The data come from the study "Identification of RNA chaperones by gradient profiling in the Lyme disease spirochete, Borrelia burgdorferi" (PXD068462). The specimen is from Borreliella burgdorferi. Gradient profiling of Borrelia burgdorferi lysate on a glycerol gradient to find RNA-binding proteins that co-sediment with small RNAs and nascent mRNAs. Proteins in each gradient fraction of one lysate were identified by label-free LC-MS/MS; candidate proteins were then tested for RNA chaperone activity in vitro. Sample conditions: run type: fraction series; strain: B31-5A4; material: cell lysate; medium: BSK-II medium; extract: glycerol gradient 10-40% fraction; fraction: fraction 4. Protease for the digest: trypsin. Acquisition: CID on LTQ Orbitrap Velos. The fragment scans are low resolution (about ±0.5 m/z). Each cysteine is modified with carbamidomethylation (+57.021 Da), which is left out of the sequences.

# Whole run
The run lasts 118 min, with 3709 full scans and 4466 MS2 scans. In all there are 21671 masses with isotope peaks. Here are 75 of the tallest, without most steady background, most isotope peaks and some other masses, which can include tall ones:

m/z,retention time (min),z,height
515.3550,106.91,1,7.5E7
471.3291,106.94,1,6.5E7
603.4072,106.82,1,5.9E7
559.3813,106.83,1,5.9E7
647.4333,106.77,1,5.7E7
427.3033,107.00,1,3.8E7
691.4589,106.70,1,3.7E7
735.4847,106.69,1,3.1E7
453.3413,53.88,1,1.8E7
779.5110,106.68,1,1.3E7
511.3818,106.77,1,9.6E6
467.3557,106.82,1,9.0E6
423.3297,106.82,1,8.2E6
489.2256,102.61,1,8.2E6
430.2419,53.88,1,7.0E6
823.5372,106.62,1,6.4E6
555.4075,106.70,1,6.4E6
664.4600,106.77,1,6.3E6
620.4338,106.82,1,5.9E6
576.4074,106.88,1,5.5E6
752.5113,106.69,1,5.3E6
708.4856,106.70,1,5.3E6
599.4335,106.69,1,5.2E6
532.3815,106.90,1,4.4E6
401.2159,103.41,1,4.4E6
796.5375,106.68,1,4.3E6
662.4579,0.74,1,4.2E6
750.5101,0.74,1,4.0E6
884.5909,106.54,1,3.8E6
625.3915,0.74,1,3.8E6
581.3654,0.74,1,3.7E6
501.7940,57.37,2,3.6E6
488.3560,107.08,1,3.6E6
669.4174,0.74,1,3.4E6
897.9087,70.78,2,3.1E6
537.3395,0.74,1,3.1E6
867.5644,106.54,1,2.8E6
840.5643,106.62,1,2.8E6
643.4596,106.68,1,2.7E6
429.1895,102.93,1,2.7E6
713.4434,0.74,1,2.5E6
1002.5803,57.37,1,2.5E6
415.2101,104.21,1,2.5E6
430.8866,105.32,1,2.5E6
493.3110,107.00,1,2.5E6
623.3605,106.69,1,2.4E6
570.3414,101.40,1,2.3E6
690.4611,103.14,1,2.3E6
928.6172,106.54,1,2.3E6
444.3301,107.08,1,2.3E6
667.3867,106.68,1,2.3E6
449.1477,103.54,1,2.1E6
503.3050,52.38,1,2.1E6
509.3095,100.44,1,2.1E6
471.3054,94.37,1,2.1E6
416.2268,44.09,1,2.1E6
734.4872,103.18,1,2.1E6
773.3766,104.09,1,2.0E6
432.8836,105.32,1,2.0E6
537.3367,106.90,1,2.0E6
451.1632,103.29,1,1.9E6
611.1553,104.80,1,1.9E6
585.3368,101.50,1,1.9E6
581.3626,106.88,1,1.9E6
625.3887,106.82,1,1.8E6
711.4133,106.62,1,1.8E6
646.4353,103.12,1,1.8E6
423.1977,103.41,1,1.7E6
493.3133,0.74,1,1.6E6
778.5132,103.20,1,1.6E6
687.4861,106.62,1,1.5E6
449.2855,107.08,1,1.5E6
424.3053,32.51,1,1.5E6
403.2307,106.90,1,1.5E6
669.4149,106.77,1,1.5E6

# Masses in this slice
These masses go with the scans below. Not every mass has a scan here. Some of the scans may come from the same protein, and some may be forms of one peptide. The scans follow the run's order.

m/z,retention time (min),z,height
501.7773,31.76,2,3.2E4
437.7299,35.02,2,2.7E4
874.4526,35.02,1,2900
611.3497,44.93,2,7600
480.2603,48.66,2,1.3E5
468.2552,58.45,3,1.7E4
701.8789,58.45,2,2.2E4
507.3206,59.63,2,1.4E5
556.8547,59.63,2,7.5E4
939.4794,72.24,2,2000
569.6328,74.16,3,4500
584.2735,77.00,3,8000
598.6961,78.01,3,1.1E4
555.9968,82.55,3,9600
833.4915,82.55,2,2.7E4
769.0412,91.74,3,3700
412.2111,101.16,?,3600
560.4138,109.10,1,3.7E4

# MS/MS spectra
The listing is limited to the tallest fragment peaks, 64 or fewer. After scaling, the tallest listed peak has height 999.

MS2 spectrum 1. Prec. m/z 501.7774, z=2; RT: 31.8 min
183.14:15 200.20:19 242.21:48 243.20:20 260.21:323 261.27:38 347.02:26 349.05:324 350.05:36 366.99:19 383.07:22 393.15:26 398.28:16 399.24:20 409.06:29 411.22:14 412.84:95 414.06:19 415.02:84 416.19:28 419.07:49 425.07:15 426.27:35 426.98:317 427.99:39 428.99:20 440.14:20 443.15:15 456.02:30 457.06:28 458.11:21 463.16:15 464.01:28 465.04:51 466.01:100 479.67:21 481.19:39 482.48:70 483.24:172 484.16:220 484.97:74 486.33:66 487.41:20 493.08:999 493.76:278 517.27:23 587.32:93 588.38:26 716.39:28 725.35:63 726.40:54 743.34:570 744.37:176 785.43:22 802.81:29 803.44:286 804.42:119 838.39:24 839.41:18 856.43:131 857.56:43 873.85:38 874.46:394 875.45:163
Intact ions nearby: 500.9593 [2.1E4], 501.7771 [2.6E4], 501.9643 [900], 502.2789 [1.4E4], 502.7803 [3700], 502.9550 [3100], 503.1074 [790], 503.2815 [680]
Interpretation: KASETPELK
Confidence in the match: confident, 99%
Protein: Glyceraldehyde-3-phosphate dehydrogenase (gap, P46795)
Fragment ions:
b2-NH3 183.14
y2-H2O 242.21
y2 260.21
b4-NH3 399.24
b4 416.19
y4 486.33
y4 iso1 487.41
precursor-H2O 2+ 493.08
precursor-NH3 2+ 493.76
b5 517.27
y5 587.32
y5 iso1 588.38
y6 716.39
b7-H2O 725.35
b7 743.34
b7 iso1 744.37
y7-H2O 785.43
y7 803.44
y7 iso1 804.42
b8-H2O 838.39
b8 856.43
b8 iso1 857.56
y8 874.46
y8 iso1 875.45

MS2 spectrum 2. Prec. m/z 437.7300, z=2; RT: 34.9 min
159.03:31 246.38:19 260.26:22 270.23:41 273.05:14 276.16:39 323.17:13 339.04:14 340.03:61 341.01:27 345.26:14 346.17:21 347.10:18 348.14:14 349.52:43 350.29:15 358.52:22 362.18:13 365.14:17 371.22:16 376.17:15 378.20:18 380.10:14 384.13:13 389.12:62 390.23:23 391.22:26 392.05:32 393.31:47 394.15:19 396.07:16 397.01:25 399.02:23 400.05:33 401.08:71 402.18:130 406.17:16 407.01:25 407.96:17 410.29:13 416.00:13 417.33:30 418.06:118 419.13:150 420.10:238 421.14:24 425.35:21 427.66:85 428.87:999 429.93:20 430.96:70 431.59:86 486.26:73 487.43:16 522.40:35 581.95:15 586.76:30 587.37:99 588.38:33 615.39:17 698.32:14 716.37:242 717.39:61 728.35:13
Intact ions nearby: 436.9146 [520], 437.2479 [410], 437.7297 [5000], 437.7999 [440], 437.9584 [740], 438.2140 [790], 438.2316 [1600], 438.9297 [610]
Compared with scan 1, this peptide measures about 128.09 Da lighter. Recurring here: scan 1's y2, y5 and y6.
Interpretation: ASETPELK
Confidence in the match: confident, 99%
Protein: Glyceraldehyde-3-phosphate dehydrogenase (gap, P46795)
Fragment ions:
b2 159.03
y2 260.26
b3-H2O 270.23
y7 2+ 402.18
precursor-H2O 2+ 428.87
y5 587.37
y5 iso1 588.38
y6 716.37
y6 iso1 717.39

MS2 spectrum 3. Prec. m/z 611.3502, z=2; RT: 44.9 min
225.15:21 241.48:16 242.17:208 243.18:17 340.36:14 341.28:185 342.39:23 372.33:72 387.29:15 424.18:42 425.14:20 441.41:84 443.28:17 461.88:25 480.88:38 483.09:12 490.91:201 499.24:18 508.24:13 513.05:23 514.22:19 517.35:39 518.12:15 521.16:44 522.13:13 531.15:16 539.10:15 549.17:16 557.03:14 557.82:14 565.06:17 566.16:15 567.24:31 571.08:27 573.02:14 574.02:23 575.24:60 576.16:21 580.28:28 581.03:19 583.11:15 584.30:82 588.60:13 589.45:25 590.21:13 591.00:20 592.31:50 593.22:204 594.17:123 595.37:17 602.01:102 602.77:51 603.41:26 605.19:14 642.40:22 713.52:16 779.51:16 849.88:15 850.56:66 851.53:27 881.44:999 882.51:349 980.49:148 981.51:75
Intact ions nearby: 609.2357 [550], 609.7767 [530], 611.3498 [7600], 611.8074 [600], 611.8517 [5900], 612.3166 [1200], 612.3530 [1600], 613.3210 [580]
Interpretation: LQVPAAQAAPGAK
Confidence in the match: confident, 99%
Protein: Large ribosomal subunit protein uL11 (rplK, O51354)
Fragment ions:
b2-NH3 225.15
b2 242.17
b3 341.28
y4 372.33
y10 2+ 441.41
y11 2+ 490.91
b6 580.28
y7 642.40
b9 850.56
b9 iso1 851.53
y10 881.44
y10 iso1 882.51
y11 980.49
y11 iso1 981.51

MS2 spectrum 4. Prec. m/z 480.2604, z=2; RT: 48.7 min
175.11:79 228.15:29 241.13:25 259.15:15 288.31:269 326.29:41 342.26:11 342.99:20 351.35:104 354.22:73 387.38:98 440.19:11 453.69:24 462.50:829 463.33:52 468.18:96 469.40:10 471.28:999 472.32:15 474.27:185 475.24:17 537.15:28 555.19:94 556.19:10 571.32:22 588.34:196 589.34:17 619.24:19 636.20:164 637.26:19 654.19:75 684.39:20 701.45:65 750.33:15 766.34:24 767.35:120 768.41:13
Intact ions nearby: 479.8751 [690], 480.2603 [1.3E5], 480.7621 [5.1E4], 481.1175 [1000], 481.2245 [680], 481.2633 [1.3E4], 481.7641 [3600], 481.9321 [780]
Interpretation: EEINSVLR
Confidence in the match: confident, 98%
Protein: Glyceraldehyde-3-phosphate dehydrogenase (gap, P46795)
Fragment ions:
y1 175.11
b2-H2O 241.13
b2 259.15
y2 288.31
y6 2+ 351.35
b3-H2O 354.22
y3 387.38
b4-H2O 468.18
precursor-H2O 2+ 471.28
y4 474.27
y4 iso1 475.24
b5-H2O 555.19
y5-NH3 571.32
y5 588.34
y5 iso1 589.34
b6-H2O 654.19
y6-NH3 684.39
y6 701.45
b7-H2O 767.35

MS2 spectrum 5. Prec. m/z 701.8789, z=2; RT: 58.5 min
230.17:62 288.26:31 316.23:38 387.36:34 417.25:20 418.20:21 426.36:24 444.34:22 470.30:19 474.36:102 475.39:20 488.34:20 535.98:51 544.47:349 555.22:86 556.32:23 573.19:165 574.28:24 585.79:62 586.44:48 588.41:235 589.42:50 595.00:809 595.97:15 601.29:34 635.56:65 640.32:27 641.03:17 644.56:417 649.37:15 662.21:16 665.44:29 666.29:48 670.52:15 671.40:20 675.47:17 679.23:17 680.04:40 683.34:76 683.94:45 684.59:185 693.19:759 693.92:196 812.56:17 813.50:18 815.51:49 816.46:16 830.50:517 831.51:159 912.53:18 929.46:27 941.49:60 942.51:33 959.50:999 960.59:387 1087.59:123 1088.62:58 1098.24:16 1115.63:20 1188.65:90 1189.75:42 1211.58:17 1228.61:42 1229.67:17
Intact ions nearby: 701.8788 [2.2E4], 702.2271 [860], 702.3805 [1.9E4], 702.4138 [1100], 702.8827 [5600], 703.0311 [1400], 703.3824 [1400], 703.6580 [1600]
Against scan 4, this peptide measures about 443.24 Da heavier. Shared peaks include that scan's y3, y4 and y5.
Interpretation: DVTKEEINSVLR
Confidence in the match: confident, 99%
Protein: Glyceraldehyde-3-phosphate dehydrogenase (gap, P46795)
Fragment ions:
b3 316.23
y3 387.36
b4-H2O 426.36
b4 444.34
y4 474.36
y4 iso1 475.39
y9 2+ 544.47
b5-H2O 555.22
b5 573.19
b5 iso1 574.28
y5 588.41
y5 iso1 589.42
y10 2+ 595.00
y11 2+ 644.56
y6-H2O 683.34
precursor-H2O 2+ 693.19
b7 815.51
b7 iso1 816.46
y7 830.50
y7 iso1 831.51
b8 929.46
y8-H2O 941.49
y8 959.50
y8 iso1 960.59
y9 1087.59
y9 iso1 1088.62
b10 1115.63
y10 1188.65
y10 iso1 1189.75
b11-NH3 1211.58
b11 1228.61
b11 iso1 1229.67

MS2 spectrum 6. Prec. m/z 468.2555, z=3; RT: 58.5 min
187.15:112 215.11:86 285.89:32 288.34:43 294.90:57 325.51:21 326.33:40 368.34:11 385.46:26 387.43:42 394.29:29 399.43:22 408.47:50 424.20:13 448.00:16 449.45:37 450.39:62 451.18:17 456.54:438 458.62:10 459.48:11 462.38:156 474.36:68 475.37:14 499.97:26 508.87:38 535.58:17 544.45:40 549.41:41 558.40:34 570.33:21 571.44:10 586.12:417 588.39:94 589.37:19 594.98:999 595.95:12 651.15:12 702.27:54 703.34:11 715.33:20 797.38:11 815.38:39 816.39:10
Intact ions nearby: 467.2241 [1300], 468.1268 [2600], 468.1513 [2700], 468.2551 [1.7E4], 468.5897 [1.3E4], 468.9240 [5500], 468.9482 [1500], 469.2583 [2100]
Same neutral mass as scan 5, in a different charge state and at about the same time. Recurring here: that scan's b7, y3, y4, y5, y9 2+ and y10 2+.
Interpretation: DVTKEEINSVLR
Confidence in the match: confident, 99%
Protein: Glyceraldehyde-3-phosphate dehydrogenase (gap, P46795)
Fragment ions:
a2 187.15
b2 215.11
y5 2+ 294.90
y3 387.43
b7 2+ 408.47
b8-H2O 2+ 456.54
precursor-H2O 3+ 462.38
y4 474.36
y4 iso1 475.37
b9 2+ 508.87
y9 2+ 544.45
b10-H2O 2+ 549.41
b10 2+ 558.40
y5-H2O 570.33
y5-H2O iso1 571.44
y10-H2O 2+ 586.12
y5 588.39
y5 iso1 589.37
y10 2+ 594.98
b6 702.27
b6 iso1 703.34
b7 815.38
b7 iso1 816.39

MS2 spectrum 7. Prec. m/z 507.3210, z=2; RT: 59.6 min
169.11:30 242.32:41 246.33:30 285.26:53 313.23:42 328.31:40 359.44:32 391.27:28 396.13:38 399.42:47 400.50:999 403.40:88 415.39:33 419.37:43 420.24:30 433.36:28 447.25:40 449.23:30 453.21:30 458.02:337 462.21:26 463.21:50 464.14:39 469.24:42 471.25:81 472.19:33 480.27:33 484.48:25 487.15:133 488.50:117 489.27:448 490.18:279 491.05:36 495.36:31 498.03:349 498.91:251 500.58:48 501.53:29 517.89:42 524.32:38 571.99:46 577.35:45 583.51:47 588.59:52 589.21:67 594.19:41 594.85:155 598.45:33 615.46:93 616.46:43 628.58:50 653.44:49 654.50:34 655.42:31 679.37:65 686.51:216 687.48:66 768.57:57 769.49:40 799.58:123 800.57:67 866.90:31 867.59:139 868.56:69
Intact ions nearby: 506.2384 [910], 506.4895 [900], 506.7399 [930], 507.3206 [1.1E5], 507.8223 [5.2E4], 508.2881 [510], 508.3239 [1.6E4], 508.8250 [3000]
Interpretation: VDLAQKLVK
Confidence in the match: confident, 99%
Protein: Glyceraldehyde-3-phosphate dehydrogenase (gap, P46795)
Fragment ions:
y2 246.33
b3 328.31
y3 359.44
y7 2+ 400.50
y8 2+ 458.02
precursor-H2O 2+ 498.03
y5-NH3 598.45
y5 615.46
y5 iso1 616.46
y6 686.51
y6 iso1 687.48
b7 768.57
y7 799.58
y7 iso1 800.57
b8 867.59
b8 iso1 868.56

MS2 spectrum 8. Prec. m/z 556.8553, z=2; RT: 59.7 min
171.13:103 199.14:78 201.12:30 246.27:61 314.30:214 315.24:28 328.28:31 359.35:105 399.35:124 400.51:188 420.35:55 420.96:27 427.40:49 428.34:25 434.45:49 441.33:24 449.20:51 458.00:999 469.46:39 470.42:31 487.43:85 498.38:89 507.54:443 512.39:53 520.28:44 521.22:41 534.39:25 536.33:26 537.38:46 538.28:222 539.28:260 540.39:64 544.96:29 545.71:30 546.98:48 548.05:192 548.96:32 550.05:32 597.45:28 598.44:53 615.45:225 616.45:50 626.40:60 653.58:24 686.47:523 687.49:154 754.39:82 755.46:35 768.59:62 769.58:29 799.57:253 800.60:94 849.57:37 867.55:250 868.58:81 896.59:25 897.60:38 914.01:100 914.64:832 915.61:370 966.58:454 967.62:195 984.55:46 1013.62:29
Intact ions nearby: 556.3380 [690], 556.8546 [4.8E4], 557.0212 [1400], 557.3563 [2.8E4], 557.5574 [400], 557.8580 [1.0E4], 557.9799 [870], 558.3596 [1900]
Against scan 7, this peptide measures about 99.07 Da heavier. The two peak together, so the shorter may have broken off the longer in the ion source. Shared peaks include that scan's y2, y3, y5, y6, y7, y7 2+ and y8 2+. Moved by the same mass: scan 7's b3 to 427.40 (b4 here), b7 to 867.55 (b8 here), b8 to 966.58 (b9 here).
Interpretation: VVDLAQKLVK
Confidence in the match: confident, 99%
Protein: Glyceraldehyde-3-phosphate dehydrogenase (gap, P46795)
Fragment ions:
a2 171.13
b2 199.14
y2 246.27
b3 314.30
y3 359.35
a4 399.35
y7 2+ 400.51
b4 427.40
y8 2+ 458.00
y4-H2O 469.46
y4 487.43
b5 498.38
y9 2+ 507.54
precursor-H2O 2+ 548.05
y5-H2O 597.45
y5 615.45
y5 iso1 616.45
b6 626.40
y6 686.47
y6 iso1 687.49
b7 754.39
b7 iso1 755.46
y7 799.57
y7 iso1 800.60
b8-H2O 849.57
b8 867.55
b8 iso1 868.58
y8-H2O 896.59
y8-NH3 897.60
y8 914.64
y8 iso1 915.61
b9 966.58
b9 iso1 967.62
y9 1013.62

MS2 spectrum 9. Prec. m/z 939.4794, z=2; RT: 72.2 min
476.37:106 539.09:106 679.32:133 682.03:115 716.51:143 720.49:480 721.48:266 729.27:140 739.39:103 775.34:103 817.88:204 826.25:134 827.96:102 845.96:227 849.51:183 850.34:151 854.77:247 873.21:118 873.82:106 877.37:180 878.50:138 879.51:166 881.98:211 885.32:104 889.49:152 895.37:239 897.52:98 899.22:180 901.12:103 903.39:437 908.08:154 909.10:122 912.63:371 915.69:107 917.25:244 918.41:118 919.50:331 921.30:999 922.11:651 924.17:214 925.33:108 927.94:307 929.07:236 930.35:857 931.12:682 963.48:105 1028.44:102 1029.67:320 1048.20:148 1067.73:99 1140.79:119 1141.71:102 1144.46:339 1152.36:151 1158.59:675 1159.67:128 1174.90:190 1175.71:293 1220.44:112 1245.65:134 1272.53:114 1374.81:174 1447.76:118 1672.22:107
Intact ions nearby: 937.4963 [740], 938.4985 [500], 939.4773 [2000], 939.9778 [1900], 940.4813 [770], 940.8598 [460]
Interpretation: GILGYTEDPIVSSDIKGN
Confidence in the match: probable, 90%
Protein: Glyceraldehyde-3-phosphate dehydrogenase (gap, P46795)
Fragment ions:
a5 476.37
b7-H2O 716.51
y7 720.49
y7 iso1 721.48
b8 849.51
y16 2+ 854.77
precursor-H2O 2+ 930.35
y10 1029.67
b11 1158.59
b11 iso1 1159.67
b12 1245.65
y13 1374.81
b14 1447.76

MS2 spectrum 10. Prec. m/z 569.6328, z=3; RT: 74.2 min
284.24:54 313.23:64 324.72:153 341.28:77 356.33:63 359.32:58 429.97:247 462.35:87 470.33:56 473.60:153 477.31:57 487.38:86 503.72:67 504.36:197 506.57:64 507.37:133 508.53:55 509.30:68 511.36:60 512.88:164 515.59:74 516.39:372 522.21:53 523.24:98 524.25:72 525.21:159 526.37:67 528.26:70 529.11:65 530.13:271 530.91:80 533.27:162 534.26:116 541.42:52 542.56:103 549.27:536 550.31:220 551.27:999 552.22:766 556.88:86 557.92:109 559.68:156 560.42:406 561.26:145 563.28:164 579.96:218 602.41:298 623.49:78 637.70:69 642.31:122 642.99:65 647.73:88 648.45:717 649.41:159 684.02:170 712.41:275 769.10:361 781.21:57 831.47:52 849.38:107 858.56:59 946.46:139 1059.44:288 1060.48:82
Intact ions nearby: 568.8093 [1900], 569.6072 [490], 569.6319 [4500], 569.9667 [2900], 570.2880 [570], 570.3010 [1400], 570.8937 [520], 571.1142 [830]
Relative to scan 9, the neutral mass is about 171.07 Da lighter. Shared peaks include scan 9's b8. Shifted by that mass, divided by the ion's charge: scan 9's y7 to 549.27 (y5 here), y10 to 858.56 (y8 here), y16 2+ to 769.10 (y14 2+ here).
Interpretation: GILGYTEDPIVSSDIK
Confidence in the match: confident, 99%
Protein: Glyceraldehyde-3-phosphate dehydrogenase (gap, P46795)
Fragment ions:
b3 284.24
a4 313.23
y6 2+ 324.72
b4 341.28
y8 2+ 429.97
y4 462.35
y9 2+ 487.38
b5 504.36
y5 549.27
y5 iso1 550.31
b11 2+ 579.96
y11 2+ 602.41
b12 2+ 623.49
y6 648.45
y6 iso1 649.41
y12 2+ 684.02
y13 2+ 712.41
y14 2+ 769.10
b15 2+ 781.21
b8-H2O 831.47
b8 849.38
y8 858.56
b9 946.46
b10 1059.44
b10 iso1 1060.48

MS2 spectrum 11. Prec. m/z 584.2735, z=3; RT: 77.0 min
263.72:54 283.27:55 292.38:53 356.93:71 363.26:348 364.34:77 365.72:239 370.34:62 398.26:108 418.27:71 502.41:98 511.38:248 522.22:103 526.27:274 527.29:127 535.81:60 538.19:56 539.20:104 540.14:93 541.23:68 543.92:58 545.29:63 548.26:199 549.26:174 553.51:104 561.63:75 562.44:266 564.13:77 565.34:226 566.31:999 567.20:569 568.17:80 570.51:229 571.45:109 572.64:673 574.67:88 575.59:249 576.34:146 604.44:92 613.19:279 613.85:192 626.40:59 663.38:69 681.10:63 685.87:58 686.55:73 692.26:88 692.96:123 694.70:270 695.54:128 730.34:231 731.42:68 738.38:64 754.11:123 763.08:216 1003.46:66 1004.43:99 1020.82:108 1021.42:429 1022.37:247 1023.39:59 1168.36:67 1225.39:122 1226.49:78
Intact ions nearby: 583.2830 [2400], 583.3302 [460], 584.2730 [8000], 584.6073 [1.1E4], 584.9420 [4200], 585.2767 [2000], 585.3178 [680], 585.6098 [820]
Interpretation: ILSWYDNEFGYSTR
Confidence in the match: confident, 99%
Protein: Glyceraldehyde-3-phosphate dehydrogenase (gap, P46795)
Fragment ions:
y4 2+ 263.72
y5 2+ 292.38
y3 363.26
y3 iso1 364.34
y6 2+ 365.72
b8-H2O 2+ 502.41
b8 2+ 511.38
y4 526.27
y4 iso1 527.29
y9-H2O 2+ 535.81
y5-H2O 565.34
y5-NH3 566.31
b10-H2O 2+ 604.44
b10 2+ 613.19
y10 2+ 626.40
b5 663.38
b11-H2O 2+ 685.87
b11 2+ 694.70
y6 730.34
y6 iso1 731.42
b12 2+ 738.38
y12 2+ 763.08
b8-H2O 1003.46
b8 1021.42
b8 iso1 1022.37
b9 1168.36
b10 1225.39
b10 iso1 1226.49

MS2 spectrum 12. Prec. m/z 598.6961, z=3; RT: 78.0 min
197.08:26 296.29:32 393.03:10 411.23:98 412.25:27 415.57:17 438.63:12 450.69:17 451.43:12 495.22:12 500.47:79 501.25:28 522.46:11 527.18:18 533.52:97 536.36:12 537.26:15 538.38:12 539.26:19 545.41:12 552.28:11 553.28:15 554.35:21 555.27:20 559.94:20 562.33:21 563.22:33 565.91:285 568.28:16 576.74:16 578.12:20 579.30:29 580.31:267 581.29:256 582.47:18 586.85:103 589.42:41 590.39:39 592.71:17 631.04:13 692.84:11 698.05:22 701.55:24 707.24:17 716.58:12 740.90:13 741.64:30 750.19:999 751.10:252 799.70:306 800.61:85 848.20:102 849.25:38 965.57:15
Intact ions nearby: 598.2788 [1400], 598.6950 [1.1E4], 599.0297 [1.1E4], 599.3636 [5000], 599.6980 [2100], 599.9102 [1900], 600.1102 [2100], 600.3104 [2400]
Interpretation: VPVPTGSIVDLTVQLKK
Confidence in the match: probable, 95%
Protein: Glyceraldehyde-3-phosphate dehydrogenase (gap, P46795)
Fragment ions:
b2 197.08
b3 296.29
y14 3+ 500.47
y15 3+ 533.52
y16 3+ 565.91
y10 2+ 579.30
y13 2+ 701.55
y14 2+ 750.19
y15 2+ 799.70
y16 2+ 848.20

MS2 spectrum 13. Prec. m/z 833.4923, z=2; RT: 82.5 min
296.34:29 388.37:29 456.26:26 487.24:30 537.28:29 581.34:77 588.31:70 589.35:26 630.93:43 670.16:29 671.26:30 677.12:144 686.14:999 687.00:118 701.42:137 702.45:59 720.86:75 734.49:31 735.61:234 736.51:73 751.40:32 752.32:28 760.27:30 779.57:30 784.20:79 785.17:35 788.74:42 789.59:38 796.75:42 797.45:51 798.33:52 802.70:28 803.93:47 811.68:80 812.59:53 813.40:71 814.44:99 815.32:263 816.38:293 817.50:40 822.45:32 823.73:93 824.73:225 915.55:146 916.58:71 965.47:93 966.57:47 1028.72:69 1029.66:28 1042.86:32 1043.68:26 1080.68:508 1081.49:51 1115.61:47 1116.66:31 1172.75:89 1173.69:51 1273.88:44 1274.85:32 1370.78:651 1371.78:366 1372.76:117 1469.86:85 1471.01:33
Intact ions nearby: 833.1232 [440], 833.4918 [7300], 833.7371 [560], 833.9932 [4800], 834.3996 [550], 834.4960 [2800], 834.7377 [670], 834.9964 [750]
Interpretation: VPVPTGSIVDLTVQLK
Confidence in the match: confident, 99%
Protein: Glyceraldehyde-3-phosphate dehydrogenase (gap, P46795)
Fragment ions:
y3 388.37
y4 487.24
y5 588.31
y5 iso1 589.35
y13-H2O 2+ 677.12
y13 2+ 686.14
y6 701.42
y6 iso1 702.45
y14 2+ 735.61
b8 751.40
y7 816.38
y7 iso1 817.50
precursor-H2O 2+ 824.73
y8 915.55
y8 iso1 916.58
b10 965.47
b10 iso1 966.57
y9 1028.72
y9 iso1 1029.66
y10 1115.61
y10 iso1 1116.66
y11 1172.75
y11 iso1 1173.69
y12 1273.88
y12 iso1 1274.85
y13 1370.78
y13 iso1 1371.78
y14 1469.86
y14 iso1 1471.01

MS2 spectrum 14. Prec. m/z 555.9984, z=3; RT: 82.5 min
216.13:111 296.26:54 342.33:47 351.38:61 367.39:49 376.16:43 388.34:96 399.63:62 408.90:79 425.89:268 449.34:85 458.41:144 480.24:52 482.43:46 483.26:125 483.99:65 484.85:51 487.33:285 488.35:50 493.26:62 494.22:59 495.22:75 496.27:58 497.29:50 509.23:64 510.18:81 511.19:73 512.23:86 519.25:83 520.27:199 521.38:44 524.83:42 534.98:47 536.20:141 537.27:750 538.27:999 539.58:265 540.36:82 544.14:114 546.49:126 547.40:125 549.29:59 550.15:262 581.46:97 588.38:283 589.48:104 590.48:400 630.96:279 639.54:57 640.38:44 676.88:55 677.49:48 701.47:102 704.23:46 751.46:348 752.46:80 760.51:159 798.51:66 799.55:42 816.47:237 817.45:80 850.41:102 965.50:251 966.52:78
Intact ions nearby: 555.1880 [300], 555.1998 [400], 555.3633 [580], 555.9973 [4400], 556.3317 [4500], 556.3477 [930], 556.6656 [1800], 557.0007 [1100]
The same neutral mass as scan 13, at another charge and at about the same time. Recurring here: that scan's b8, b10, y3, y4, y5, y6 and y7.
Interpretation: VPVPTGSIVDLTVQLK
Confidence in the match: confident, 99%
Protein: Glyceraldehyde-3-phosphate dehydrogenase (gap, P46795)
Fragment ions:
b3 296.26
y6 2+ 351.38
y3 388.34
y7 2+ 408.90
b9 2+ 425.89
y8-H2O 2+ 449.34
y8 2+ 458.41
b10 2+ 483.26
y4 487.33
y4 iso1 488.35
precursor-H2O 3+ 550.15
b12-H2O 2+ 581.46
y5 588.38
y5 iso1 589.48
b12 2+ 590.48
b13-H2O 2+ 630.96
y6 701.47
b8 751.46
b8 iso1 752.46
b15 2+ 760.51
y7-H2O 798.51
y7 816.47
y7 iso1 817.45
b9 850.41
b10 965.50
b10 iso1 966.52

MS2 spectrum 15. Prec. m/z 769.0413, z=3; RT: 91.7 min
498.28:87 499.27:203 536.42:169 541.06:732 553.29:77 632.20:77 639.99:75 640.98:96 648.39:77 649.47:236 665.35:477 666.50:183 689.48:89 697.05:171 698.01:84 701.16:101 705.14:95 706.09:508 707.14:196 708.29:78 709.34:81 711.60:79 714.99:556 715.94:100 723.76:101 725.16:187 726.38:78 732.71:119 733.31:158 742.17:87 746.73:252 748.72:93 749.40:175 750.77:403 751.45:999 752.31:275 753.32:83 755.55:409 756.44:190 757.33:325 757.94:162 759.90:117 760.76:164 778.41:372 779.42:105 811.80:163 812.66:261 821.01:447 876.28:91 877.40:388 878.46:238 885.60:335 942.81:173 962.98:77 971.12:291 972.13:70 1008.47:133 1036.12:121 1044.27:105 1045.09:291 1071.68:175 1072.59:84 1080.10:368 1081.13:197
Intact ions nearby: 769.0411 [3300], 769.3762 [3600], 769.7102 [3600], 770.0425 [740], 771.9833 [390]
Interpretation: GNSHSSIVDGLETMVLENGFAK
Confidence in the match: confident, 99%
Protein: Glyceraldehyde-3-phosphate dehydrogenase (gap, P46795)
Fragment ions:
y5 536.42
b6-NH3 553.29
y6-NH3 648.39
b13 2+ 649.47
y6 665.35
y6 iso1 666.50
y13 2+ 705.14
b14 2+ 714.99
b15-H2O 2+ 755.55
y7 778.41
y7 iso1 779.42
b16 2+ 821.01
y8 877.40
y8 iso1 878.46
b17 2+ 885.60
b19 2+ 971.12
y9 1008.47
b21 2+ 1080.10

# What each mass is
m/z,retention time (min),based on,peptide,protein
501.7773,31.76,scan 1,KASETPELK,gap
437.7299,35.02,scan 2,ASETPELK,gap
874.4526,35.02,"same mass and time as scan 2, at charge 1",ASETPELK,gap
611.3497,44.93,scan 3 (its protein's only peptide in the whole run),LQVPAAQAAPGAK,rplK (rests on one peptide)
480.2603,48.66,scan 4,EEINSVLR,gap
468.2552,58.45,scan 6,DVTKEEINSVLR,gap
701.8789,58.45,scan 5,DVTKEEINSVLR,gap
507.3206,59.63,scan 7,VDLAQKLVK,gap
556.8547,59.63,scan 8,VVDLAQKLVK,gap
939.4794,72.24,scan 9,GILGYTEDPIVSSDIKGN,gap
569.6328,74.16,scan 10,GILGYTEDPIVSSDIK,gap
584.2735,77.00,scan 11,ILSWYDNEFGYSTR,gap
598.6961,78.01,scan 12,VPVPTGSIVDLTVQLKK,gap
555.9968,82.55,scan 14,VPVPTGSIVDLTVQLK,gap
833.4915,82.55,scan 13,VPVPTGSIVDLTVQLK,gap
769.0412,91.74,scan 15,GNSHSSIVDGLETMVLENGFAK,gap
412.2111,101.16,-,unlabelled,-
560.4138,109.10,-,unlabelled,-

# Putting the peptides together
- Scans 1, 2, 4, 5, 6, 7, 8, 9, 10, 11, 12, 13, 14 and 15: 12 peptides of Glyceraldehyde-3-phosphate dehydrogenase (gap, P46795). These scans cover residues 235-251 and 253-335 of its 335 residues.